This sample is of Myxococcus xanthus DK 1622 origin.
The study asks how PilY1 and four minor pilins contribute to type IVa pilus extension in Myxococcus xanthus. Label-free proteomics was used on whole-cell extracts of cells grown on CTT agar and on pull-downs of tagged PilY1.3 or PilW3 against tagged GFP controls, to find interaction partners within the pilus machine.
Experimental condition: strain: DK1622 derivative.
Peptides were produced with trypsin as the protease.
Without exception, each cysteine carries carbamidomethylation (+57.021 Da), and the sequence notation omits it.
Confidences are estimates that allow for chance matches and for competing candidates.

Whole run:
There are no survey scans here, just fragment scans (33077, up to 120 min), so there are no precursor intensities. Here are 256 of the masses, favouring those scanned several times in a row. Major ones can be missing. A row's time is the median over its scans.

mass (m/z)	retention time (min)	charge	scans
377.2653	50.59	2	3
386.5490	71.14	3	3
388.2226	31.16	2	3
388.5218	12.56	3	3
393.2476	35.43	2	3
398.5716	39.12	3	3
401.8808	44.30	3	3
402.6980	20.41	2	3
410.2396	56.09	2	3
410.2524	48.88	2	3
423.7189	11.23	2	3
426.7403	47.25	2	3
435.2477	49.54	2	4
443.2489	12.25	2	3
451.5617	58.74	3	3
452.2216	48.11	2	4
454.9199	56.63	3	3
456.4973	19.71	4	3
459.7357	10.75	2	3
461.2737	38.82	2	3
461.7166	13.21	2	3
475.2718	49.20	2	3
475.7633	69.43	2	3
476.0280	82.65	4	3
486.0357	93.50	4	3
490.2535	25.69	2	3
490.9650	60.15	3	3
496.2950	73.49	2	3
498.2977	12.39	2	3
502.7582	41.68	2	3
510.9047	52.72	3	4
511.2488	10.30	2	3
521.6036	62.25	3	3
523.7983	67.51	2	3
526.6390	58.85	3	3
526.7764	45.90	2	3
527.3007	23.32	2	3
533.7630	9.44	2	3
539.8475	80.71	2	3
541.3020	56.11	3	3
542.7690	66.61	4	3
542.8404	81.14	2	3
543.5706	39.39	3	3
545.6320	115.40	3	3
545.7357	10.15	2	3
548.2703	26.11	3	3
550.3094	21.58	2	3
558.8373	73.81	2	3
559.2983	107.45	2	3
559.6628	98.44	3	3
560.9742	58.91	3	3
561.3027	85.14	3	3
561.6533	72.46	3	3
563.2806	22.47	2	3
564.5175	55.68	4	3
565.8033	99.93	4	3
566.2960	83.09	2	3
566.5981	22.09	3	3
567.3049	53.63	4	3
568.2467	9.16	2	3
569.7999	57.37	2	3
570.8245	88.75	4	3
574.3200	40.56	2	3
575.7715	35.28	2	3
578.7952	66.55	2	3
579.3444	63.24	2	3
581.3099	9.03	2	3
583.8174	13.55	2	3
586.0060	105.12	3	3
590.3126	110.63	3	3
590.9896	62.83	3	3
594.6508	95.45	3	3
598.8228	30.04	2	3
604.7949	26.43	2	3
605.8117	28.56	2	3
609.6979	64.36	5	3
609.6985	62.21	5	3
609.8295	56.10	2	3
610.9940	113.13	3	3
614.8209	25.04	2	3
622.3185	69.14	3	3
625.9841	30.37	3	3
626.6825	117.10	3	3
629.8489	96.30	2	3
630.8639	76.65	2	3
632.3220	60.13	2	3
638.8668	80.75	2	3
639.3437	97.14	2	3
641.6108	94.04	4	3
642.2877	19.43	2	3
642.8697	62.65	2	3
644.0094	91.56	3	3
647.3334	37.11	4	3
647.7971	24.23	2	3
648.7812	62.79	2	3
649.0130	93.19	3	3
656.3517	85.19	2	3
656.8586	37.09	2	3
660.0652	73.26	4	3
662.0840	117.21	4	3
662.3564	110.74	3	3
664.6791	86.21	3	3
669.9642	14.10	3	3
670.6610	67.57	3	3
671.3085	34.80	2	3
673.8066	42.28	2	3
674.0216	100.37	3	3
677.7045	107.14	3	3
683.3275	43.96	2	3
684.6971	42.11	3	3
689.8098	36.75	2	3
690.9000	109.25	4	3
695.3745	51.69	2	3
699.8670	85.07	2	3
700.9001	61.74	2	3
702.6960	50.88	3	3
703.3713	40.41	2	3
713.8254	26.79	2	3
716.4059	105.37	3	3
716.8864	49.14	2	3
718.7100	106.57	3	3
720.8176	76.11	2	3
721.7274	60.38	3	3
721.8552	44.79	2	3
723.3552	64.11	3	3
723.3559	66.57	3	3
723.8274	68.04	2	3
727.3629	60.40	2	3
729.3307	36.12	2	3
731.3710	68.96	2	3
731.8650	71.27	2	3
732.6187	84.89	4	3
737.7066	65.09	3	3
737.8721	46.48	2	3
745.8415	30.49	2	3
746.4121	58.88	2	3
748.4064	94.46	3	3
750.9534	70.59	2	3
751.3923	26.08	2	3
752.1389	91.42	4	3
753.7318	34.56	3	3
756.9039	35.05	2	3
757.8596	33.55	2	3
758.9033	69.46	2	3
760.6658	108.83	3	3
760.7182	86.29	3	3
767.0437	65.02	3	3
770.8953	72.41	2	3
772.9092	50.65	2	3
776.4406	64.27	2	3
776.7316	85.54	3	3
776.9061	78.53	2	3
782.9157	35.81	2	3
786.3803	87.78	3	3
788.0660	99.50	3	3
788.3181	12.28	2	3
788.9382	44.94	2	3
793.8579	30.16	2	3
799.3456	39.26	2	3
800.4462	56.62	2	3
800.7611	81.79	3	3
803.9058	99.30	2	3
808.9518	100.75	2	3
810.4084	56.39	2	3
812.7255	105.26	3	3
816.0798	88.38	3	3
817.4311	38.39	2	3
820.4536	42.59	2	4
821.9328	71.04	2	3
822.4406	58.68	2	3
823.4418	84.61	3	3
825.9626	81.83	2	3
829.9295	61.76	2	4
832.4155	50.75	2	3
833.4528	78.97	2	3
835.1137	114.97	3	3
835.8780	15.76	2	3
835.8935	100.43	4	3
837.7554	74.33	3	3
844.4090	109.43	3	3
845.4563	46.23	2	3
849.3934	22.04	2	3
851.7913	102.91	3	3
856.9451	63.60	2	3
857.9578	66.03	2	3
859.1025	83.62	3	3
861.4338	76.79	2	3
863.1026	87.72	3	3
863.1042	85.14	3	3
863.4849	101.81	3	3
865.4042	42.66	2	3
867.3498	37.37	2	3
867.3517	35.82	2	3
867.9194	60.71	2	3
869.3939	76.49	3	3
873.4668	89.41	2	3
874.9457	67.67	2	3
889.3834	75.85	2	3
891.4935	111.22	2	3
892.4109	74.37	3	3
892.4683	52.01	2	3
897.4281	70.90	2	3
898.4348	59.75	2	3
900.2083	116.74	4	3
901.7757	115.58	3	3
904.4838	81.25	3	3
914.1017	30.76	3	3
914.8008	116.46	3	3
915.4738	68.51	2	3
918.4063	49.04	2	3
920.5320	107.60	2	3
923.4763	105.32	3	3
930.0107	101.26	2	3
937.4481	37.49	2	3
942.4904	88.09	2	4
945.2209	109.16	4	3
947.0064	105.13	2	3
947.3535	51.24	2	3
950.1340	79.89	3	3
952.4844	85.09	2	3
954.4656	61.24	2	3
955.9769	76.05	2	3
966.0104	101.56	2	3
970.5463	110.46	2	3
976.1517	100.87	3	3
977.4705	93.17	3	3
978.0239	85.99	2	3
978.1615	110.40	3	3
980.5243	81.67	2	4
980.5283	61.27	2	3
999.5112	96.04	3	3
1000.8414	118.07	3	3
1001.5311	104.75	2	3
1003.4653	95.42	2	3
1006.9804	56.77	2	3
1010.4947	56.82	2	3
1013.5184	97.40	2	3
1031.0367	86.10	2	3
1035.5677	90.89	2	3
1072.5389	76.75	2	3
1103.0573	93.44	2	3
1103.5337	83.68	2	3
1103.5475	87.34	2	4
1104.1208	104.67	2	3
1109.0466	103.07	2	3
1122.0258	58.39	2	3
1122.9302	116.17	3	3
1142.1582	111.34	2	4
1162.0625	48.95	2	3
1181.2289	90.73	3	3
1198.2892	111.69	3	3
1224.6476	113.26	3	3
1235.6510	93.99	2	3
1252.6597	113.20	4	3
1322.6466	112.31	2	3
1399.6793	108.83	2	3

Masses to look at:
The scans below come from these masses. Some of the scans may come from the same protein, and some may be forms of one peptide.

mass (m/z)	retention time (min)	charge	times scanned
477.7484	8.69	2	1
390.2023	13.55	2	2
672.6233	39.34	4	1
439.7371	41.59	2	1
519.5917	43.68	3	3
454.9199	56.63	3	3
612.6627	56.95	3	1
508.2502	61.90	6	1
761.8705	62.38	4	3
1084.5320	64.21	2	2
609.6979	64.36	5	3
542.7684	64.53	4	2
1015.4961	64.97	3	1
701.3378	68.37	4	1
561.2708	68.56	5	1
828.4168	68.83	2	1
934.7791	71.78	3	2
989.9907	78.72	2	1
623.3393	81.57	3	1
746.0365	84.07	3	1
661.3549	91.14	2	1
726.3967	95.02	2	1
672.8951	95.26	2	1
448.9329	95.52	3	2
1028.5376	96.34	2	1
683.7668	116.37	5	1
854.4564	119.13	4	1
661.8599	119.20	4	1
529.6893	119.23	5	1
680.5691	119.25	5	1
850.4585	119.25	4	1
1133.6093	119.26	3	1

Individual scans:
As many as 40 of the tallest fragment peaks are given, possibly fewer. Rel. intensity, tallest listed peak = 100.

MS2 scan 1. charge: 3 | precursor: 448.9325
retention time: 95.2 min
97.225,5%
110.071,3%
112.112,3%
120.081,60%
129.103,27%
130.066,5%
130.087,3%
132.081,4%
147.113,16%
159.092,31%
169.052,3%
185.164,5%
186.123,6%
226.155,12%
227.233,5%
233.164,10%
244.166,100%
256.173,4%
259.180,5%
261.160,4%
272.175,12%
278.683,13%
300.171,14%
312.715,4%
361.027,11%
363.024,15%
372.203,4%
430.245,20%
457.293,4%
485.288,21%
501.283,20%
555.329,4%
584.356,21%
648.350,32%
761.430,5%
Fragment matches: 120.081: immonium F | 129.103: y1-18 | 130.087: y1-17 | 147.113: y1 | 159.092: immonium W | 186.123: b2 | 226.155: y2-18 | 233.164: internal-LF-28 | 244.166: y2 | 261.160: internal-LF | 272.175: internal-WL-28 | 300.171: internal-WL | 372.203: b3 | 430.245: y3 | 457.293: a4 | 485.288: b4 | 501.283: y4 | 584.356: b5 | 648.350: y5 | 761.430: y6
Likeliest peptide: GKWLVLFAWPK
Match probability: 99%
Next best: nothing close

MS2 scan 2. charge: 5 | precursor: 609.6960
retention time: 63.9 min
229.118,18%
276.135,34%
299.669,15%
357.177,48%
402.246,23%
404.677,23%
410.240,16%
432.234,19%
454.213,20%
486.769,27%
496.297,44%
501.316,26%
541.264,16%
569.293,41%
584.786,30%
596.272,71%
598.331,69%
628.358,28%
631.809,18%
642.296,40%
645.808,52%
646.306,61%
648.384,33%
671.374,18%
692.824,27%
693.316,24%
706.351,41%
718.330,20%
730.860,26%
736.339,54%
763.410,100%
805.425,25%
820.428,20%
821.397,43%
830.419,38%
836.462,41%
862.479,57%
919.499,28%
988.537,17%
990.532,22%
Fragment matches: 432.234: y3 | 541.264: y8^2 | 569.293: y4 | 584.786: y9^2 | 596.272: b10^2 | 642.296: y10^2 | 645.808: b11^2 | 646.306: b11^2 13C | 692.824: y11^2 | 706.351: y5 | 730.860: b13^2 | 736.339: y12^2 | 805.425: y6 | 821.397: y14^2
Likeliest peptide: NKDFTDRDAQVLGLSTDSEFVHHAWR
Match probability: 99%
Next best: nothing close
Likely interfering peptide: LDQVDFVNLR [z=2] - 229.118: b2 | 357.177: b3 | 402.246: y3 | 501.316: y4 | 648.384: y5 | 763.410: y6 | 862.479: y7 | 990.532: y8

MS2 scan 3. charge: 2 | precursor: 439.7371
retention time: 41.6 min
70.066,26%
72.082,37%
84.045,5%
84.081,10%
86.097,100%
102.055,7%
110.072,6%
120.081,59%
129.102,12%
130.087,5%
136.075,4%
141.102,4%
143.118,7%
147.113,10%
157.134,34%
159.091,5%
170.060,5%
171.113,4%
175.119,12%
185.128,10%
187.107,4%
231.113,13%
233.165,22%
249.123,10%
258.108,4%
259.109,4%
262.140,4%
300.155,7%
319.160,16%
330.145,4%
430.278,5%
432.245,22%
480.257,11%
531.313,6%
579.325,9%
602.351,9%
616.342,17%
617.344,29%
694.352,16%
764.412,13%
Fragment matches: 72.082: immonium V | 84.045: immonium E-18 | 84.081: immonium K-17 | 86.097: immonium L/I | 102.055: a1 | 120.081: immonium F | 129.102: y1-18 | 130.087: y1-17 | 143.118: internal-AV-28 | 147.113: y1 | 171.113: internal-AV | 249.123: a2 | 259.109: b2-18 | 262.140: y2 | 319.160: y3 | 330.145: b3-18 | 432.245: y4 | 531.313: y5 | 602.351: y6
Likeliest peptide: EFAVLGDK
Match probability: 90%
Next best: nothing close

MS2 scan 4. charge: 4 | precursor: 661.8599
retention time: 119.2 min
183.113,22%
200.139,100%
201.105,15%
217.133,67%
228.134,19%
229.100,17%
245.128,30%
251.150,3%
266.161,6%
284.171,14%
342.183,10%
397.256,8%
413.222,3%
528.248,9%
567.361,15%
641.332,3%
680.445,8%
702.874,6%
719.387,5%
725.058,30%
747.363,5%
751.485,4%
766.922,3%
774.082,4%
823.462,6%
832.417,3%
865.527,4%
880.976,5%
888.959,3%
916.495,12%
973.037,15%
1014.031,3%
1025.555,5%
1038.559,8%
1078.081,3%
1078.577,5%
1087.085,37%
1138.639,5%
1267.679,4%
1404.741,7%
Fragment matches: 200.139: a2 | 201.105: internal-PM-28 | 217.133: internal-PF-28 | 228.134: b2 | 229.100: internal-PM | 245.128: internal-PF | 251.150: internal-LH | 266.161: y2-18 | 284.171: y2 | 342.183: internal-PFP | 397.256: y3 | 413.222: internal-PMLA | 528.248: internal-PMLAD | 567.361: y5 | 641.332: internal-PMLADI | 680.445: y6 | 702.874: y12^2 | 725.058: y19^3 | 751.485: y7 | 766.922: y13^2 | 774.082: y20^3 | 823.462: y14^2 | 865.527: y8 | 880.976: y15^2 | 916.495: y16^2 | 973.037: y17^2 | 1025.555: y9 | 1038.559: y18^2 | 1078.081: y19-18^2 | 1078.577: y19-17^2 | 1087.085: y19^2 | 1138.639: y10 | 1267.679: y11 | 1404.741: y12
Likeliest peptide: NLPFPMLADIKHELCNALGILHK
Match probability: 50%
Next best: NLPFPMLADLKHELCNALGILHK [50%]
The sequence fits with Ile and with Leu.

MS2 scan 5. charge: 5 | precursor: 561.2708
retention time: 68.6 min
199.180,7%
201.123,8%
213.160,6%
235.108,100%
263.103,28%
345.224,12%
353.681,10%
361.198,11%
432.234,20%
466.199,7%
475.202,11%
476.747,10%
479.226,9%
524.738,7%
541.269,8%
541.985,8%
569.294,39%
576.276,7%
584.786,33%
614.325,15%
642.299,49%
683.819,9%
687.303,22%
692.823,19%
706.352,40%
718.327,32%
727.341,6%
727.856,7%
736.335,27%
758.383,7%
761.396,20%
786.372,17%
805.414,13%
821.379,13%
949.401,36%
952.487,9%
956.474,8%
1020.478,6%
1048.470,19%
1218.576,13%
Against scan 2, the neutral mass is about 242.13 Da lighter. Shared peaks include scan 2's y4, y5, y6, y8^2, y9^2, y10^2, y11^2 and y12^2. Shifted by that mass, divided by the ion's charge: that scan's b10^2 to 475.202 (b8^2 here), b11^2 to 524.738 (b9^2 here).
Fragment matches: 201.123: internal-LS | 213.160: internal-VL | 235.108: a2 | 263.103: b2 | 353.681: y5^2 | 361.198: y2 | 432.234: y3 | 466.199: b8-18^2 | 475.202: b8^2 | 476.747: y7^2 | 524.738: b9^2 | 541.269: y8^2 | 569.294: y4 | 576.276: y9-17^2 | 584.786: y9^2 | 642.299: y10^2 | 683.819: y11-18^2 | 692.823: y11^2 | 706.352: y5 | 727.341: y12-18^2 | 736.335: y12^2 | 805.414: y6 | 949.401: b8 | 952.487: y7 | 1020.478: a9 | 1048.470: b9 | 1218.576: b11
Likeliest peptide: DFTDRDAQVLGLSTDSEFVHHAWR
Match probability: 99%
Next best: nothing close

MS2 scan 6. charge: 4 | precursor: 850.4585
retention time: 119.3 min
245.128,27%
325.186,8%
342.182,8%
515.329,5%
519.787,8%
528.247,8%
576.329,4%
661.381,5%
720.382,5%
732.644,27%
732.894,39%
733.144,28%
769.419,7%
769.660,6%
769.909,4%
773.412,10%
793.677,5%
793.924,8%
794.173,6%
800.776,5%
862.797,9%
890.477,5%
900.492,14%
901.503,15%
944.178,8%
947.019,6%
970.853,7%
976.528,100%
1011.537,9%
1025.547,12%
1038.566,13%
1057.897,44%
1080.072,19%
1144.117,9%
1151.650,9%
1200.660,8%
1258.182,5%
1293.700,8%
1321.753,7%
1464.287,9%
Fragment matches: 245.128: internal-PF | 325.186: b3 | 342.182: internal-PFP | 515.329: y5 | 519.787: y9^2 | 528.247: internal-PMLAD | 576.329: y10^2 | 661.381: y12^2 | 720.382: y19^3 | 773.412: y7 | 793.677: y28^4 | 793.924: y28^4 13C | 794.173: y28^4 13C2 | 800.776: y21^3 | 862.797: y23^3 | 890.477: y16^2 | 900.492: y24^3 | 901.503: y8 | 944.178: y25^3 | 947.019: y17^2 | 976.528: y26^3 | 1011.537: y18^2 | 1025.547: y27^3 | 1038.566: y9 | 1057.897: y28^3 | 1080.072: y19^2 | 1144.117: y20^2 | 1151.650: y10 | 1200.660: y21^2 | 1258.182: y22^2 | 1293.700: y23^2 | 1321.753: y12 | 1464.287: y26^2
Likeliest peptide: NLPFPMLADIKHELCNALGILHKEEGVALR
Match probability: 50%
Next best: NLPFPMLADLKHELCNALGILHKEEGVALR [50%]
The sequence fits with Ile and with Leu.

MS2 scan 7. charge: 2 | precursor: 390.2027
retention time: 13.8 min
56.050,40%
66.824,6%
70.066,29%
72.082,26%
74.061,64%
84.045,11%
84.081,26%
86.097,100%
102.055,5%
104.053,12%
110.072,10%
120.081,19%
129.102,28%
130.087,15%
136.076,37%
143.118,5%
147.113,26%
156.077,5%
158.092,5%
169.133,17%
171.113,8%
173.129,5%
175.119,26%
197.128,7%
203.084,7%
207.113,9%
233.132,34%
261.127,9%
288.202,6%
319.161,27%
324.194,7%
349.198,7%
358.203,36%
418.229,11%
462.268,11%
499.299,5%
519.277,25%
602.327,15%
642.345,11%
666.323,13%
Fragment matches: 72.082: immonium V | 74.061: immonium T | 84.081: immonium K-17 | 86.097: immonium L/I | 104.053: immonium M | 129.102: y1-18 | 130.087: y1-17 | 147.113: y1 | 197.128: b2-64 | 233.132: a2 | 261.127: b2 | 319.161: y3 | 358.203: parent-64^2 | 418.229: y4 | 519.277: y5
Likeliest peptide: M(ox)LTVGDK
Match probability: 99%
Next best: nothing close

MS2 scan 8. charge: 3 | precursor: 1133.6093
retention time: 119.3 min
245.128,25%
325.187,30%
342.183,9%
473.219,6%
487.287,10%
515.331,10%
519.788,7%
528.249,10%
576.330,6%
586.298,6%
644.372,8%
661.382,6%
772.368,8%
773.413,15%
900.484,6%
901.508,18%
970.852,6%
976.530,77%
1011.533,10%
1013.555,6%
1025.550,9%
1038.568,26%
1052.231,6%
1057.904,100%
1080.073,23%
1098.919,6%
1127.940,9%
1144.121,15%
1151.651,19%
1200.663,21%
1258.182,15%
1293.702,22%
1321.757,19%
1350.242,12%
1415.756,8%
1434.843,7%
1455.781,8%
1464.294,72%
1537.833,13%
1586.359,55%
Fragment matches: 245.128: internal-PF | 325.187: b3 | 342.183: internal-PFP | 473.219: internal-PFPM | 515.331: y5 | 519.788: y9^2 | 528.249: internal-PMLAD | 576.330: y10^2 | 644.372: y6 | 661.382: y12^2 | 773.413: y7 | 901.508: y8 | 1025.550: y27^3 | 1038.568: y9 | 1057.904: y28^3 | 1080.073: y19^2 | 1127.940: parent-17^3 | 1144.121: y20^2 | 1151.651: y10 | 1200.663: y21^2 | 1258.182: y22^2 | 1293.702: y23^2 | 1321.757: y12 | 1350.242: y24^2 | 1415.756: y25^2 | 1434.843: y13 | 1455.781: y26-17^2 | 1464.294: y26^2
Likeliest peptide: NLPFPMLADIKHELCNALGILHKEEGVALR
Match probability: 50%
Next best: NLPFPMLADLKHELCNALGILHKEEGVALR [50%]
The sequence fits with Ile and with Leu.

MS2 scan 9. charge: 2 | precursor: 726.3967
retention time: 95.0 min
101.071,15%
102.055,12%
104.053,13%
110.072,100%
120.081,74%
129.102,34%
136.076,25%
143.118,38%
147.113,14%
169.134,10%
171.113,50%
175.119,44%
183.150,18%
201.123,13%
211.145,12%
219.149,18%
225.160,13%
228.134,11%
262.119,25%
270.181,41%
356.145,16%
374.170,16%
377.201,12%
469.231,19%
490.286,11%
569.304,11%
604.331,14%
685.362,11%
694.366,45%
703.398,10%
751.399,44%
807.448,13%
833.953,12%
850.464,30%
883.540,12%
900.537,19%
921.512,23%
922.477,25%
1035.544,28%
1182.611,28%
Fragment matches: 102.055: immonium E | 120.081: immonium F | 129.102: y1-18 | 143.118: a2 | 147.113: y1 | 171.113: b2 | 228.134: internal-NL | 262.119: internal-FN | 270.181: b3 | 377.201: y3 | 490.286: y4 | 604.331: y5 | 751.399: y6 | 850.464: y7 | 921.512: y8 | 1035.544: y9 | 1182.611: y10
Likeliest peptide: GLVFNAVFNLTEK
Match probability: 99%
Next best: nothing close

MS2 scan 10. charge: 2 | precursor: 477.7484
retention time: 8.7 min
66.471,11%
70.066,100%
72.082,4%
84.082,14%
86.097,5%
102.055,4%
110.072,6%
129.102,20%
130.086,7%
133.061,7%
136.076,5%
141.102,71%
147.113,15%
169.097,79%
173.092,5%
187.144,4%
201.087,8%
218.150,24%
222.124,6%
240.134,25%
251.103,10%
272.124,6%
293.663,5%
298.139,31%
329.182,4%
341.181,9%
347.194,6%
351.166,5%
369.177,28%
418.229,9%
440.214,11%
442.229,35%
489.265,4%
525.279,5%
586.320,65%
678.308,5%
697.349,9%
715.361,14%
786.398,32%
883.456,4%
Fragment matches: 70.066: immonium P | 84.082: immonium K-17 | 102.055: immonium E | 129.102: y1-18 | 130.086: y1-17 | 141.102: a2 | 147.113: y1 | 169.097: b2 | 173.092: internal-AE-28 | 201.087: internal-AE | 218.150: y2 | 222.124: b3-18 | 240.134: b3 | 272.124: internal-AAE | 293.663: y6^2 | 298.139: internal-PAE | 329.182: y3-18 | 341.181: a4 | 347.194: y3 | 351.166: b4-18 | 369.177: b4 | 418.229: y4 | 440.214: internal-PAAEA | 442.229: y9^2 | 489.265: y5 | 586.320: y6 | 697.349: y7-18 | 715.361: y7 | 786.398: y8 | 883.456: y9
Likeliest peptide: APAEPAAEAK
Match probability: 99%
Next best: nothing close

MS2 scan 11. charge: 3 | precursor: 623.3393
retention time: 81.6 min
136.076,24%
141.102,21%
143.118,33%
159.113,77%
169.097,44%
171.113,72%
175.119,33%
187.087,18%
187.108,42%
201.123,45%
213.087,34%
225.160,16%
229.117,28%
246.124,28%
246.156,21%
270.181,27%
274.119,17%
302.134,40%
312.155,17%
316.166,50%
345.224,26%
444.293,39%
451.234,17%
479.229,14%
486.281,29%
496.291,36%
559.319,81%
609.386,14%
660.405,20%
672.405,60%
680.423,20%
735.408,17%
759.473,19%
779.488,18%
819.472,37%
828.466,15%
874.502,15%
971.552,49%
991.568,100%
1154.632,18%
Fragment matches: 136.076: immonium Y | 143.118: a2 | 171.113: b2 | 175.119: y1 | 246.156: y2 | 270.181: b3 | 312.155: internal-PDV | 316.166: internal-PAF | 479.229: internal-PAFY | 609.386: y5 | 680.423: y6 | 779.488: y7 | 991.568: y9 | 1154.632: y10
Likeliest peptide: VAVEPAFYPDVALLHAR
Match probability: 65%
Next best: VAVEPAFYPDVALIHAR [30%]
The sequence fits with Ile and with Leu.
Likely interfering peptide: SVDISESSNEFLDVVAR [z=3] - 187.108: b2 | 302.134: b3 | 345.224: y3 | 444.293: y4 | 559.319: y5 | 672.405: y6 | 819.472: y7

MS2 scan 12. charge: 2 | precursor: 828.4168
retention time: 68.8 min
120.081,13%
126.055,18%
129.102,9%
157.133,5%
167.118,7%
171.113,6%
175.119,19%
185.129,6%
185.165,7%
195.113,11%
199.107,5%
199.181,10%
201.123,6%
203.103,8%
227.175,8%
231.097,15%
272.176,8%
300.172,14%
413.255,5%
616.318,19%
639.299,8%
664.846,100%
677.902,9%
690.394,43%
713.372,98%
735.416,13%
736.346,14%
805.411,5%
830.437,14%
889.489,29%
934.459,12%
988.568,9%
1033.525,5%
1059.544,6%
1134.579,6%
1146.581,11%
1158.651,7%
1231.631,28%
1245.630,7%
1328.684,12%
Fragment matches: 120.081: immonium F | 167.118: internal-PP-28 | 171.113: internal-GL | 175.119: y1 | 195.113: internal-PP | 199.107: internal-PT | 201.123: internal-TV | 203.103: a2 | 231.097: b2 | 616.318: y11^2 | 639.299: internal-PPTVED | 664.846: y12^2 | 690.394: y6 | 713.372: y13^2 | 934.459: y8 | 1033.525: y9 | 1134.579: y10 | 1231.631: y11 | 1328.684: y12
Likeliest peptide: TEPPPTVEDPFTGLR
Match probability: 99%
Next best: nothing close

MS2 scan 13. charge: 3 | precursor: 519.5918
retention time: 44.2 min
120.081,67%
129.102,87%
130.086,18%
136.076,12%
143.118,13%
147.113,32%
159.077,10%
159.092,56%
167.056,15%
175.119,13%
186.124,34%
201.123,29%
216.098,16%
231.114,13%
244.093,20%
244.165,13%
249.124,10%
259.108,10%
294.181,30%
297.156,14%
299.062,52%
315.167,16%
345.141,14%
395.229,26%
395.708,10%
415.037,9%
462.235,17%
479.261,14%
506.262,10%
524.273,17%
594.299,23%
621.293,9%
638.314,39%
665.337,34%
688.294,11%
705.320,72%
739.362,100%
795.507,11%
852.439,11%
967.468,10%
Fragment matches: 120.081: immonium F | 129.102: y1-18 | 130.086: y1-17 | 147.113: y1 | 186.124: b2 | 216.098: internal-TN | 231.114: internal-TF-18 | 244.093: internal-QD | 249.124: internal-TF | 294.181: y2 | 297.156: b3-18 | 315.167: b3 | 345.141: internal-TNE | 395.229: y3 | 462.235: b4 | 506.262: y4-18 | 524.273: y4 | 621.293: y5-17 | 638.314: y5 | 688.294: b6-17 | 705.320: b6 | 739.362: y6 | 852.439: y7 | 967.468: y8
Likeliest peptide: GKEFQDITNETFK
Match probability: 99%
Next best: nothing close

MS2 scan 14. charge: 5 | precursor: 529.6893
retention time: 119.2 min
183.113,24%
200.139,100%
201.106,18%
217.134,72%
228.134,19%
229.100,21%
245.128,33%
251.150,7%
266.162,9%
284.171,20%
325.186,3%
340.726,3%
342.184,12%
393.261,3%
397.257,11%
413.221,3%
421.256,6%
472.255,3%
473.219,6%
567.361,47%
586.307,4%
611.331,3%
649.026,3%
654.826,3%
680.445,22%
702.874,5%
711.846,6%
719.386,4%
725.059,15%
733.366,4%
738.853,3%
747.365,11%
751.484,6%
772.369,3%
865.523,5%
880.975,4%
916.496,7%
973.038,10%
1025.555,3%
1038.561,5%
Fragment matches: 200.139: a2 | 201.106: internal-PM-28 | 217.134: internal-PF-28 | 228.134: b2 | 229.100: internal-PM | 245.128: internal-PF | 251.150: internal-LH | 266.162: y2-18 | 284.171: y2 | 325.186: b3 | 340.726: y6^2 | 342.184: internal-PFP | 397.257: y3 | 413.221: internal-PMLA | 421.256: internal-GILH | 472.255: b4 | 473.219: internal-PFPM | 567.361: y5 | 586.307: internal-PFPML | 611.331: y16^3 | 649.026: y17^3 | 680.445: y6 | 702.874: y12^2 | 725.059: y19^3 | 751.484: y7 | 865.523: y8 | 880.975: y15^2 | 916.496: y16^2 | 973.038: y17^2 | 1025.555: y9 | 1038.561: y18^2
Likeliest peptide: NLPFPMLADIKHELCNALGILHK
Match probability: 50%
Next best: NLPFPMLADLKHELCNALGILHK [50%]
The sequence fits with Ile and with Leu.

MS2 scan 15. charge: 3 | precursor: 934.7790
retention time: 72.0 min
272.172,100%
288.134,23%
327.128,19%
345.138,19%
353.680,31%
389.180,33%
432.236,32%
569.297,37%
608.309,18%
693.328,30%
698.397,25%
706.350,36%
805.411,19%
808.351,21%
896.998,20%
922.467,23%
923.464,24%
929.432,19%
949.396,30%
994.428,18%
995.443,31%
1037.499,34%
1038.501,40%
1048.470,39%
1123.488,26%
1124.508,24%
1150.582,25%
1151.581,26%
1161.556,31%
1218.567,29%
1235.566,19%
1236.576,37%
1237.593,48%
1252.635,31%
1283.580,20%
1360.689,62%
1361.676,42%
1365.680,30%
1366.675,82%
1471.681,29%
Same neutral mass as scan 5, in a different charge state, but 3 min later. Recurring here: scan 5's b8, b9, b11, y3, y4, y5, y5^2 and y6.
Fragment matches: 353.680: y5^2 | 432.236: y3 | 569.297: y4 | 706.350: y5 | 805.411: y6 | 949.396: b8 | 1048.470: b9 | 1161.556: b10 | 1218.567: b11 | 1283.580: y10 | 1471.681: y12
Likeliest peptide: DFTDRDAQVLGLSTDSEFVHHAWR
Match probability: 90%
Next best: nothing close

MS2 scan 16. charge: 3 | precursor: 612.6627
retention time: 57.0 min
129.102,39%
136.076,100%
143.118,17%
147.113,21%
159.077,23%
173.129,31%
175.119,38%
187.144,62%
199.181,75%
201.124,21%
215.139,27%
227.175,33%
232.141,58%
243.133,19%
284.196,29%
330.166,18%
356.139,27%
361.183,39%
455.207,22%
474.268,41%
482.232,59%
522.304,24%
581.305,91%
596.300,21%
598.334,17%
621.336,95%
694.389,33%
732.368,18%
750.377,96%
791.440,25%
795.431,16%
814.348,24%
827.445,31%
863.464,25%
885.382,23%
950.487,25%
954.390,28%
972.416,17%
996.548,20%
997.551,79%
Fragment matches: 136.076: immonium Y | 175.119: y1 | 199.181: a2 | 227.175: b2 | 232.141: y2 | 482.232: y4 | 522.304: b5 | 581.305: y5 | 694.389: y6 | 791.440: b8 | 795.431: y7
Likeliest peptide: LLSHAPTAYSTLVSYGR
Match probability: 99%
Next best: nothing close
Likely interfering peptide: MSHVSTGGGASLEFLEGR [z=3] - 356.139: b3 | 361.183: y3 | 455.207: b4 | 474.268: y4 | 621.336: y5 | 750.377: y6 | 814.348: b9 | 863.464: y7 | 885.382: b10 | 950.487: y8 | 972.416: b11

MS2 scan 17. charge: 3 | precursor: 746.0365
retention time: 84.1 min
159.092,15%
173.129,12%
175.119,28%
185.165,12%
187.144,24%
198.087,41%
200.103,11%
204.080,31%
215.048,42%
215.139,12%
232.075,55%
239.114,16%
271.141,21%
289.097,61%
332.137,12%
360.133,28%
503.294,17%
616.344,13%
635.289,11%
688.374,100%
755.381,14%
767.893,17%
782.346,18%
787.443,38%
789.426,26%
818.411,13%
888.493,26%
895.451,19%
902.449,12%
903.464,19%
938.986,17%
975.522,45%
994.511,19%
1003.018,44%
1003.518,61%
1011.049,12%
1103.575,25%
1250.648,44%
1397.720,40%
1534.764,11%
Fragment matches: 175.119: y1 | 187.144: internal-TL-28 | 200.103: internal-GAA | 204.080: a2 | 215.139: internal-TL | 232.075: b2 | 239.114: internal-TH | 271.141: internal-GAAA | 289.097: b3 | 332.137: a4 | 360.133: b4 | 503.294: y4 | 688.374: y6 | 767.893: y13^2 | 787.443: y7 | 818.411: y14^2 | 888.493: y8 | 903.464: y16^2 | 938.986: y17^2 | 975.522: y9 | 994.511: y19-17^2 | 1003.018: y19^2 | 1003.518: y19^2 13C | 1103.575: y10 | 1250.648: y11 | 1397.720: y12 | 1534.764: y13
Likeliest peptide: ACGAAAVTHFFQSTVGQTLNR
Match probability: 99%
Next best: nothing close

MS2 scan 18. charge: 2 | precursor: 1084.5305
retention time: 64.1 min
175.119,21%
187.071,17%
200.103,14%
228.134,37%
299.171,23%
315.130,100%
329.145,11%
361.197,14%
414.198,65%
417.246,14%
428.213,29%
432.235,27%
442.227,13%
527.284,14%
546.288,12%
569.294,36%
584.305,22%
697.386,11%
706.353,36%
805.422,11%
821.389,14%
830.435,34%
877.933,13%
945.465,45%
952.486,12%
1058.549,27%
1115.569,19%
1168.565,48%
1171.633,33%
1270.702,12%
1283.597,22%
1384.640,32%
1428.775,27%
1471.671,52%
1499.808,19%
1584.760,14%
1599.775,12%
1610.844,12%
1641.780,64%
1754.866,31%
Compared with scan 15, the neutral mass is about 634.27 Da lighter. The peaks in common include scan 15's y3, y4, y5, y6, y10 and y12. Moved by the same mass: that scan's b8 to 315.130 (b3 here), b9 to 414.198 (b4 here), b10 to 527.284 (b5 here), b11 to 584.305 (b6 here).
Fragment matches: 175.119: y1 | 187.071: b2 | 200.103: internal-AQ | 228.134: internal-QV | 299.171: internal-AQV | 315.130: b3 | 361.197: y2 | 414.198: b4 | 432.235: y3 | 527.284: b5 | 569.294: y4 | 584.305: b6 | 697.386: b7 | 706.353: y5 | 805.422: y6 | 821.389: y14^2 | 877.933: y15^2 | 952.486: y7 | 1168.565: y9 | 1283.597: y10 | 1384.640: y11 | 1471.671: y12 | 1584.760: y13 | 1599.775: b15 | 1641.780: y14 | 1754.866: y15
Likeliest peptide: DAQVLGLSTDSEFVHHAWR
Match probability: 99%
Next best: nothing close

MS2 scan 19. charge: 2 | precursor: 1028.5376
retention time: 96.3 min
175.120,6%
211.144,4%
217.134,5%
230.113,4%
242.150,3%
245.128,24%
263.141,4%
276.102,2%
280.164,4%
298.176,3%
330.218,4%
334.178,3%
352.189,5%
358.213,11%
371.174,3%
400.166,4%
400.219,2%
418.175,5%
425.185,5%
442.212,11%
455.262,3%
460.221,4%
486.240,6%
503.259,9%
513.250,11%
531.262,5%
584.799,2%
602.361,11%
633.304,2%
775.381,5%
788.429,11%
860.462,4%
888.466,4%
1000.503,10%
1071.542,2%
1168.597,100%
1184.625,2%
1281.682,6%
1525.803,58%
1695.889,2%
Fragment matches: 175.120: y1 | 211.144: internal-LP | 217.134: internal-PF-28 | 230.113: b3 | 242.150: internal-GLA | 245.128: internal-PF | 276.102: internal-SMG | 358.213: internal-LPF | 400.166: b5-18 | 418.175: b5 | 455.262: internal-PFIP | 513.250: b6-18 | 531.262: b6 | 584.799: y12^2 | 602.361: y6 | 775.381: b8 | 788.429: y8 | 888.466: b9 | 1000.503: y10 | 1071.542: y11 | 1168.597: y12 | 1281.682: y13 | 1525.803: y15 | 1695.889: y17
Likeliest peptide: AASMGLPFIPAPDADVSGLAR
Match probability: 90%
Next best: nothing close

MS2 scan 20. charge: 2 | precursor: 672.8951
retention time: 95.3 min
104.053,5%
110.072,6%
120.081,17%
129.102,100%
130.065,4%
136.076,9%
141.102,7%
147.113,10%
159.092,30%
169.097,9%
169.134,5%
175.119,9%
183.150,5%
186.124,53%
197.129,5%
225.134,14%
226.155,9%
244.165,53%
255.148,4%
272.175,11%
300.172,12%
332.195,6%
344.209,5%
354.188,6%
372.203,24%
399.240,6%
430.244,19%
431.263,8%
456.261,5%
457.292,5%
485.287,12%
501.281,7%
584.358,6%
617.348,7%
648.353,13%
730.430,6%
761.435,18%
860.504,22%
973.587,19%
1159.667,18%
The same neutral mass as scan 1, at another charge and at about the same time. Shared peaks include scan 1's b4, b5, y1, y2, y3, y4, y5 and y6.
Fragment matches: 120.081: immonium F | 129.102: y1-18 | 147.113: y1 | 159.092: immonium W | 169.097: b2-17 | 186.124: b2 | 226.155: y2-18 | 244.165: y2 | 272.175: internal-WL-28 | 300.172: internal-WL | 332.195: internal-LFA | 344.209: a3 | 354.188: b3-18 | 372.203: b3 | 399.240: internal-WLV | 430.244: y3 | 431.263: internal-VLFA | 457.292: a4 | 485.287: b4 | 501.281: y4 | 584.358: b5 | 648.353: y5 | 761.435: y6 | 860.504: y7 | 973.587: y8 | 1159.667: y9
Likeliest peptide: GKWLVLFAWPK
Match probability: 99%
Next best: nothing close

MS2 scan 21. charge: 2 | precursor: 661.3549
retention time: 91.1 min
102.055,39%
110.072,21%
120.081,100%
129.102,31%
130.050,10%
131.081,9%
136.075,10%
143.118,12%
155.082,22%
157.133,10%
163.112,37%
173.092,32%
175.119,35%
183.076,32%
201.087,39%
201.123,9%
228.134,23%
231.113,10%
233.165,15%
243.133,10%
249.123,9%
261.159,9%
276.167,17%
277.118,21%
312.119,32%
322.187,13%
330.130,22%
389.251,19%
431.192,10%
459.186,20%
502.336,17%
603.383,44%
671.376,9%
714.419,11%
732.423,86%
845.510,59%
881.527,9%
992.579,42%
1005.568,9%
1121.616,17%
Fragment matches: 102.055: a1 | 120.081: immonium F | 173.092: a2 | 175.119: y1 | 183.076: b2-18 | 201.087: b2 | 233.165: internal-FL-28 | 243.133: internal-LE | 249.123: internal-EF-28 | 261.159: internal-FL | 276.167: y2 | 277.118: internal-EF | 312.119: b3-18 | 330.130: b3 | 389.251: y3 | 459.186: b4-18 | 502.336: y4 | 603.383: y5 | 714.419: y6-18 | 732.423: y6 | 845.510: y7 | 992.579: y8 | 1121.616: y9
Likeliest peptide: EAEFLETLLTR
Match probability: 99%
Next best: nothing close

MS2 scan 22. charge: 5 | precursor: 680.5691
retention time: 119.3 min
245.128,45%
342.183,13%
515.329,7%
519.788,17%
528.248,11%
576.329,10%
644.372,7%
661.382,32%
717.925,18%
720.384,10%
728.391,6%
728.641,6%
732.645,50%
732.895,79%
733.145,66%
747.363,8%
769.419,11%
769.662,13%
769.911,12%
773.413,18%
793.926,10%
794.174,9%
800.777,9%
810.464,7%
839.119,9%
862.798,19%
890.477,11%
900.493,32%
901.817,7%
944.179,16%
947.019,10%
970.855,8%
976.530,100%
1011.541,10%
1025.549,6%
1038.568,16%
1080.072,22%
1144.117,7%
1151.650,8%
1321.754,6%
Fragment matches: 245.128: internal-PF | 342.183: internal-PFP | 515.329: y5 | 519.788: y9^2 | 528.248: internal-PMLAD | 576.329: y10^2 | 644.372: y6 | 661.382: y12^2 | 717.925: y13^2 | 720.384: y19^3 | 773.413: y7 | 800.777: y21^3 | 810.464: y15^2 | 839.119: y22^3 | 862.798: y23^3 | 890.477: y16^2 | 900.493: y24^3 | 944.179: y25^3 | 947.019: y17^2 | 976.530: y26^3 | 1011.541: y18^2 | 1025.549: y27^3 | 1038.568: y9 | 1080.072: y19^2 | 1144.117: y20^2 | 1151.650: y10 | 1321.754: y12
Likeliest peptide: NLPFPMLADIKHELCNALGILHKEEGVALR
Match probability: 50%
Next best: NLPFPMLADLKHELCNALGILHKEEGVALR [50%]
The sequence fits with Ile and with Leu.

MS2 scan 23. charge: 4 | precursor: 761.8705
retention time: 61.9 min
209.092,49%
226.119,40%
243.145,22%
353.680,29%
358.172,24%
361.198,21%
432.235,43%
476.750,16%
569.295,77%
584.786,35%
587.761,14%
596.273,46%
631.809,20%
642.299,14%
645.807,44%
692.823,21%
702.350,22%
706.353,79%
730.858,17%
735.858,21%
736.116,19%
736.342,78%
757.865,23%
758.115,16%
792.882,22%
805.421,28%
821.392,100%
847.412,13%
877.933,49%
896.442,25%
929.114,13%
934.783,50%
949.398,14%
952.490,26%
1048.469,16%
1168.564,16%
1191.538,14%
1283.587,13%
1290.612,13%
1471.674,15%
The same neutral mass as scan 2, at another charge, but 2 min earlier. Recurring here: scan 2's y4, y5, y6, y9^2, y10^2, y11^2, y12^2 and y14^2.
Fragment matches: 226.119: b2-17 | 243.145: b2 | 353.680: y5^2 | 358.172: b3 | 361.198: y2 | 432.235: y3 | 476.750: y7^2 | 569.295: y4 | 584.786: y9^2 | 587.761: b10-17^2 | 596.273: b10^2 | 642.299: y10^2 | 645.807: b11^2 | 692.823: y11^2 | 702.350: b12^2 | 706.353: y5 | 730.858: b13^2 | 736.342: y12^2 | 792.882: y13^2 | 805.421: y6 | 821.392: y14^2 | 847.412: y22^3 | 877.933: y15^2 | 896.442: y23^3 | 934.783: y24^3 | 952.490: y7 | 1168.564: y9 | 1191.538: b10 | 1283.587: y10 | 1290.612: b11 | 1471.674: y12
Likeliest peptide: NKDFTDRDAQVLGLSTDSEFVHHAWR
Match probability: 99%
Next best: nothing close

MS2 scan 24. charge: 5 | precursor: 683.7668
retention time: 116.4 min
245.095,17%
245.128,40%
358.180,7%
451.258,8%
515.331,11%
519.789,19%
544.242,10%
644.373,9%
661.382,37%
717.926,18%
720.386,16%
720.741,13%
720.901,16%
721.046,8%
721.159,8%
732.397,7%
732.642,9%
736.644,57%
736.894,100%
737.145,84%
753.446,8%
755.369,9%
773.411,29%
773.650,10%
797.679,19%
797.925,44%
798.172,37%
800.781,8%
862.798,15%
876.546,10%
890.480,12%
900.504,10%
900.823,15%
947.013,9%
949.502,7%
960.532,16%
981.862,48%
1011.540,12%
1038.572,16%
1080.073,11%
Fragment matches: 358.180: internal-PM(ox)L | 451.258: y8^2 | 515.331: y5 | 519.789: y9^2 | 544.242: internal-PM(ox)LAD | 644.373: y6 | 661.382: y12^2 | 717.926: y13^2 | 720.386: y19^3 | 753.446: y14^2 | 773.411: y7 | 800.781: y21^3 | 862.798: y23^3 | 890.480: y16^2 | 900.504: y24^3 | 947.013: y17^2 | 949.502: y25^3 | 981.862: y26^3 | 1011.540: y18^2 | 1038.572: y9 | 1080.073: y19^2
Likeliest peptide: NLPFPM(ox)LADIKHELCNALGILHKEEGVALR
Match probability: 50%
Next best: NLPFPM(ox)LADLKHELCNALGILHKEEGVALR [50%]
The sequence fits with Ile and with Leu.

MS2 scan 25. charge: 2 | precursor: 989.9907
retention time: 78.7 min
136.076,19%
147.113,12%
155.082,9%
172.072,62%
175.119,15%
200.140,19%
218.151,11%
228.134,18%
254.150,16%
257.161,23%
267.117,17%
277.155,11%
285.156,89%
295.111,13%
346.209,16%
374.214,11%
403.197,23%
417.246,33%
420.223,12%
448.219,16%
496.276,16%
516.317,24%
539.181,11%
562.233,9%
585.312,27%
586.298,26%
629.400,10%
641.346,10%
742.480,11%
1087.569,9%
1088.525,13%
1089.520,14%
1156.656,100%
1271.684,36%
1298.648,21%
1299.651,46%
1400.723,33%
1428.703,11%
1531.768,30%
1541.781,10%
Fragment matches: 136.076: immonium Y | 147.113: y1 | 172.072: b2 | 200.140: y2-18 | 218.151: y2 | 228.134: internal-NL | 257.161: a3 | 267.117: internal-YM-28 | 277.155: internal-LY | 285.156: b3 | 295.111: internal-YM | 346.209: y4 | 417.246: y5 | 420.223: a4 | 448.219: b4 | 516.317: y6 | 539.181: internal-YMED | 562.233: b5-17 | 629.400: y7 | 641.346: internal-PTTDLL | 742.480: y8 | 1156.656: y12 | 1271.684: y13 | 1400.723: y14 | 1531.768: y15
Likeliest peptide: GNLYMEDPTTDLLVAGAAK
Match probability: 99%
Next best: nothing close

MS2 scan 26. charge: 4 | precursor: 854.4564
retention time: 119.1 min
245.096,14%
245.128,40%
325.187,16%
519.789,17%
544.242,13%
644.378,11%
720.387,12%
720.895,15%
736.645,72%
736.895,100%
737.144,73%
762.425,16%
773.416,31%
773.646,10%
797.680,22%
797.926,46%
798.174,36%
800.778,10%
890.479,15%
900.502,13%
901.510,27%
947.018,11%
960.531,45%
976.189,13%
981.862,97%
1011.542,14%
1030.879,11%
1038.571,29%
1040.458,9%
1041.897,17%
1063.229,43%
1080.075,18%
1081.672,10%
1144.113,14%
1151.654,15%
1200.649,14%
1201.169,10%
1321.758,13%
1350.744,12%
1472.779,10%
Fragment matches: 245.096: internal-PM(ox) | 245.128: internal-PF | 325.187: b3 | 519.789: y9^2 | 544.242: internal-PM(ox)LAD | 644.378: y6 | 720.387: y19^3 | 773.416: y7 | 800.778: y21^3 | 890.479: y16^2 | 900.502: y24^3 | 901.510: y8 | 947.018: y17^2 | 981.862: y26^3 | 1011.542: y18^2 | 1030.879: y27^3 | 1038.571: y9 | 1063.229: y28^3 | 1080.075: y19^2 | 1144.113: y20^2 | 1151.654: y10 | 1321.758: y12
Likeliest peptide: NLPFPM(ox)LADIKHELCNALGILHKEEGVALR
Match probability: 50%
Next best: NLPFPM(ox)LADLKHELCNALGILHKEEGVALR [50%]
The sequence fits with Ile and with Leu.

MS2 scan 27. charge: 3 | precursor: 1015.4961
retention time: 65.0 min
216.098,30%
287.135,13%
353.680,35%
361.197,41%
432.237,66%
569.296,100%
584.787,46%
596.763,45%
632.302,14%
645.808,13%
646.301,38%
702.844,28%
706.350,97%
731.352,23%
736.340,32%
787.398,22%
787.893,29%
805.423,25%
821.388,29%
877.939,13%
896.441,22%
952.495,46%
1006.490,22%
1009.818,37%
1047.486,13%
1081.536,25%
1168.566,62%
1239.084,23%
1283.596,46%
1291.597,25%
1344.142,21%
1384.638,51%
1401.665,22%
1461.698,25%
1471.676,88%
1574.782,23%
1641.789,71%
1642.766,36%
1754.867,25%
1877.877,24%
The same neutral mass as scan 23, at another charge, but 3 min later. Recurring here: that scan's y9, y9^2, y10, y12, y12^2, y14^2, y15^2 and y23^3.
Fragment matches: 353.680: y5^2 | 361.197: y2 | 432.237: y3 | 569.296: y4 | 584.787: y9^2 | 645.808: b11^2 | 706.350: y5 | 736.340: y12^2 | 787.398: b14^2 | 787.893: b14^2 13C | 805.423: y6 | 821.388: y14^2 | 877.939: y15^2 | 896.441: y23^3 | 952.495: y7 | 1009.818: parent-17^3 | 1081.536: y8 | 1168.566: y9 | 1283.596: y10 | 1344.142: y23^2 | 1384.638: y11 | 1401.665: y24^2 | 1471.676: y12 | 1641.789: y14 | 1754.867: y15
Likeliest peptide: NKDFTDRDAQVLGLSTDSEFVHHAWR
Match probability: 99%
Next best: nothing close

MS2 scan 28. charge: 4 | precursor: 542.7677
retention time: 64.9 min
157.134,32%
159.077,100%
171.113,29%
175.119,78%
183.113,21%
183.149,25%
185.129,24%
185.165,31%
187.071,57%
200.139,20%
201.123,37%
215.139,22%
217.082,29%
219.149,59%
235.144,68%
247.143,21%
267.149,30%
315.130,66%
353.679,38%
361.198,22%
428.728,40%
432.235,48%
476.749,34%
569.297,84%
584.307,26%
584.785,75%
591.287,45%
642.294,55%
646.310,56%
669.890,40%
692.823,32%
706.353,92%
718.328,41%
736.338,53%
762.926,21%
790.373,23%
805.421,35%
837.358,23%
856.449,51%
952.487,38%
The same neutral mass as scan 18, in a different charge state. The peaks in common include scan 18's b6, y1, y2, y3, y4, y5, y6 and y7.
Fragment matches: 159.077: a2 | 171.113: internal-LG | 175.119: y1 | 183.113: internal-LS-18 | 187.071: b2 | 201.123: internal-LS | 217.082: internal-TD | 219.149: internal-FV-28 | 247.143: internal-FV | 315.130: b3 | 353.679: y5^2 | 361.198: y2 | 432.235: y3 | 476.749: y7^2 | 569.297: y4 | 584.307: b6 | 584.785: y9^2 | 642.294: y10^2 | 692.823: y11^2 | 706.353: y5 | 736.338: y12^2 | 805.421: y6 | 952.487: y7
Likeliest peptide: DAQVLGLSTDSEFVHHAWR
Match probability: 99%
Next best: nothing close

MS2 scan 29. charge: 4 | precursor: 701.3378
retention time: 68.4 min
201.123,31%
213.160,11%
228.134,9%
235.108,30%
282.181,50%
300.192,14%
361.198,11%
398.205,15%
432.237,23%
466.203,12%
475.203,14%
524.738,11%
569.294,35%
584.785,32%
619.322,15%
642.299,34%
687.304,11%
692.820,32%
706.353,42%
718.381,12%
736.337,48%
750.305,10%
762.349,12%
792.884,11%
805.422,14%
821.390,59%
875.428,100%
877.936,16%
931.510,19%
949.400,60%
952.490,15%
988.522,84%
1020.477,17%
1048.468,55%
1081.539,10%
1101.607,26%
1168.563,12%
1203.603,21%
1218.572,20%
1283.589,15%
Same neutral mass as scan 5, at another charge and at about the same time. Shared peaks include scan 5's y4, y5, y6, y7, y9^2, y10^2, y11^2 and y12^2.
Fragment matches: 201.123: internal-LS | 213.160: internal-VL | 228.134: internal-QV | 235.108: a2 | 361.198: y2 | 432.237: y3 | 466.203: b8-18^2 | 475.203: b8^2 | 524.738: b9^2 | 569.294: y4 | 584.785: y9^2 | 642.299: y10^2 | 692.820: y11^2 | 706.353: y5 | 736.337: y12^2 | 750.305: b6 | 792.884: y13^2 | 805.422: y6 | 821.390: y14^2 | 877.936: y15^2 | 949.400: b8 | 952.490: y7 | 1020.477: a9 | 1048.468: b9 | 1081.539: y8 | 1168.563: y9 | 1218.572: b11 | 1283.589: y10
Likeliest peptide: DFTDRDAQVLGLSTDSEFVHHAWR
Match probability: 99%
Next best: nothing close

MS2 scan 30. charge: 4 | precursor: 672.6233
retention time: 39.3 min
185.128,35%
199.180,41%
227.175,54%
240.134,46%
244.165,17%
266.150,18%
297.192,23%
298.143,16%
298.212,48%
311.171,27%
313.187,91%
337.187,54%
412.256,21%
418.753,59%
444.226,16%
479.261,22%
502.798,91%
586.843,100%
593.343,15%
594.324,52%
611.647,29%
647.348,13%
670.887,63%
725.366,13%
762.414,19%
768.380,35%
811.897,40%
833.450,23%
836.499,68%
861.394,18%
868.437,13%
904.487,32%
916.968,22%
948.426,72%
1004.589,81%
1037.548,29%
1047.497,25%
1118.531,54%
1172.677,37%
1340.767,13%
Fragment matches: 185.128: b2 | 240.134: internal-PAA | 244.165: y2 | 266.150: internal-PAP | 297.192: y3-18 | 311.171: internal-PAAA | 313.187: b3 | 337.187: internal-APAP | 412.256: y4 | 418.753: y8^2 | 444.226: b4 | 479.261: internal-PAAAPA | 502.798: y10^2 | 586.843: y12^2 | 593.343: internal-PAPAQK | 594.324: internal-PAKPAE | 670.887: y14^2 | 833.450: b18-18^2 | 836.499: y8 | 1004.589: y10 | 1037.548: b10 | 1172.677: y12 | 1340.767: y14
Likeliest peptide: ALQMPAKPAEPAAAPAPAPAPAQKPAPK
Match probability: 90%
Next best: nothing close

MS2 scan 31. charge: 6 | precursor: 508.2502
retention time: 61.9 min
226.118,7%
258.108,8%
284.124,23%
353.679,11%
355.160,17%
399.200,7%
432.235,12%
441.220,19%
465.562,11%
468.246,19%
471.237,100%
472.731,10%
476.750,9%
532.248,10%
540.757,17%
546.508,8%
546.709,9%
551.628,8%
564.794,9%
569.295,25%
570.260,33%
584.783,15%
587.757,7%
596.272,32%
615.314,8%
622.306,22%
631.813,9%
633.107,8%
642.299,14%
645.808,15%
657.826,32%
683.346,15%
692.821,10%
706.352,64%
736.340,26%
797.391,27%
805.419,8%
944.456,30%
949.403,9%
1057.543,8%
Same neutral mass as scan 23, in a different charge state and at about the same time. Shared peaks include scan 23's y5, y5^2, y6, y7^2, y9^2, y10^2, y11^2 and y12^2.
Fragment matches: 226.118: b2-17 | 353.679: y5^2 | 355.160: b9^3 | 432.235: y3 | 476.750: y7^2 | 532.248: b9^2 | 569.295: y4 | 584.783: y9^2 | 587.757: b10-17^2 | 596.272: b10^2 | 642.299: y10^2 | 645.808: b11^2 | 692.821: y11^2 | 706.352: y5 | 736.340: y12^2 | 805.419: y6
Likeliest peptide: NKDFTDRDAQVLGLSTDSEFVHHAWR
Match probability: 90%
Next best: nothing close

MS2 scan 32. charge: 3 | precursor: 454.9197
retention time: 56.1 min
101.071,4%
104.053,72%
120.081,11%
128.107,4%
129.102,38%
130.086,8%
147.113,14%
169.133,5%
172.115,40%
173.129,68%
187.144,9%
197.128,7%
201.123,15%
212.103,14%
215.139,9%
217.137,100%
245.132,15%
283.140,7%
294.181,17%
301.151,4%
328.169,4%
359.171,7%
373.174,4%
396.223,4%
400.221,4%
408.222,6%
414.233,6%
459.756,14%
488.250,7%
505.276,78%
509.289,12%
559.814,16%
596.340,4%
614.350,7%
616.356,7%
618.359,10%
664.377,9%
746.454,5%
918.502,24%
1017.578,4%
Fragment matches: 104.053: immonium M | 120.081: immonium F | 129.102: y1-18 | 130.086: y1-17 | 147.113: y1 | 173.129: internal-TV-28 | 187.144: internal-LT-28 | 197.128: internal-LT-18 | 201.123: internal-TV | 212.103: internal-PN | 215.139: internal-LT | 217.137: a2 | 245.132: b2 | 294.181: y2 | 301.151: internal-GDK | 328.169: b3-18 | 359.171: internal-PNF | 373.174: internal-TVGD | 400.221: internal-VGDK | 408.222: y3 | 414.233: internal-GDKI | 459.756: y8^2 | 488.250: y4-17 | 505.276: y4 | 509.289: y9^2 | 559.814: y10^2 | 616.356: y11^2 | 618.359: y5 | 746.454: y6 | 918.502: y8 | 1017.578: y9
Likeliest peptide: MLTVGDKIPNFK
Match probability: 99%
Next best: nothing close

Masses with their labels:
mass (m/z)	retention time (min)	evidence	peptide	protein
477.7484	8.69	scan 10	APAEPAAEAK	Uncharacterized protein (Q1CXT3)
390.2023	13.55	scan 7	M(ox)LTVGDK	ahpC
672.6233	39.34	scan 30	ALQMPAKPAEPAAAPAPAPAPAQKPAPK	Dipeptidase (Q1CY13)
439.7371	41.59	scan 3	EFAVLGDK	TIGR02265 family protein (Q1D056)
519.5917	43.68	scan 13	GKEFQDITNETFK	ahpC
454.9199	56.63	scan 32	MLTVGDKIPNFK	ahpC
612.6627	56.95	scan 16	LLSHAPTAYSTLVSYGR	TIGR02265 family protein (Q1D056)
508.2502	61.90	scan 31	NKDFTDRDAQVLGLSTDSEFVHHAWR	ahpC
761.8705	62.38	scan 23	NKDFTDRDAQVLGLSTDSEFVHHAWR	ahpC
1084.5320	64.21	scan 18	DAQVLGLSTDSEFVHHAWR	ahpC
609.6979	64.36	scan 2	NKDFTDRDAQVLGLSTDSEFVHHAWR	ahpC
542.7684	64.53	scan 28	DAQVLGLSTDSEFVHHAWR	ahpC
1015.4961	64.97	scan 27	NKDFTDRDAQVLGLSTDSEFVHHAWR	ahpC
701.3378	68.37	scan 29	DFTDRDAQVLGLSTDSEFVHHAWR	ahpC
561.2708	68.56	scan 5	DFTDRDAQVLGLSTDSEFVHHAWR	ahpC
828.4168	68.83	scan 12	TEPPPTVEDPFTGLR	Glutaconate CoA-transferase family, subunit A (Q1D4I4)
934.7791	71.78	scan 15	DFTDRDAQVLGLSTDSEFVHHAWR	ahpC
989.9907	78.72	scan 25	GNLYMEDPTTDLLVAGAAK	Glutaconate CoA-transferase family, subunit A (Q1D4I4)
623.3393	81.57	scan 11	VAVEPAFYPDVALLHAR (I or L uncertain)	Glutaconate CoA-transferase family, subunit A (Q1D4I4)
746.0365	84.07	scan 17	ACGAAAVTHFFQSTVGQTLNR	TIGR02265 family protein (Q1D056)
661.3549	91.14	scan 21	EAEFLETLLTR	Glutaconate CoA-transferase family, subunit A (Q1D4I4)
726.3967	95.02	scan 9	GLVFNAVFNLTEK	TIGR02265 family protein (Q1D056)
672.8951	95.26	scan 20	GKWLVLFAWPK	ahpC
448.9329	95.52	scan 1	GKWLVLFAWPK	ahpC
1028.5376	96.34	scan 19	AASMGLPFIPAPDADVSGLAR	Glutaconate CoA-transferase family, subunit A (Q1D4I4)
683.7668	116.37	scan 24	NLPFPM(ox)LADIKHELCNALGILHKEEGVALR (I or L uncertain)	ahpC
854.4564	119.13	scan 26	NLPFPM(ox)LADIKHELCNALGILHKEEGVALR (I or L uncertain)	ahpC
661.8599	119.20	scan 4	NLPFPMLADIKHELCNALGILHK (I or L uncertain)	ahpC
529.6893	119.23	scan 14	NLPFPMLADIKHELCNALGILHK (I or L uncertain)	ahpC
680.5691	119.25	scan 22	NLPFPMLADIKHELCNALGILHKEEGVALR (I or L uncertain)	ahpC
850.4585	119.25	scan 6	NLPFPMLADIKHELCNALGILHKEEGVALR (I or L uncertain)	ahpC
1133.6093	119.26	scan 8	NLPFPMLADIKHELCNALGILHKEEGVALR (I or L uncertain)	ahpC

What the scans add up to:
- Scans 1, 2, 4, 5, 6, 7, 8, 13, 14, 15, 18, 20, 22, 23, 24, 26, 27, 28, 29, 31 and 32: 9 peptides of Alkyl hydroperoxide reductase C (ahpC, Q1DC07). These scans cover residues 1-12, 22-45, 62-87 and 95-124 of its 184 residues.
- Scans 3, 9, 16 and 17: 4 peptides of TIGR02265 family protein (MXAN_5830, Q1D056). These scans cover residues 23-35, 89-109, 119-135 and 137-144 of its 194 residues.
- Scans 11, 12, 19, 21 and 25: 5 peptides of Glutaconate CoA-transferase family, subunit A (MXAN_4264, Q1D4I4). These scans cover residues 115-167, 173-191 and 252-262 of its 265 residues.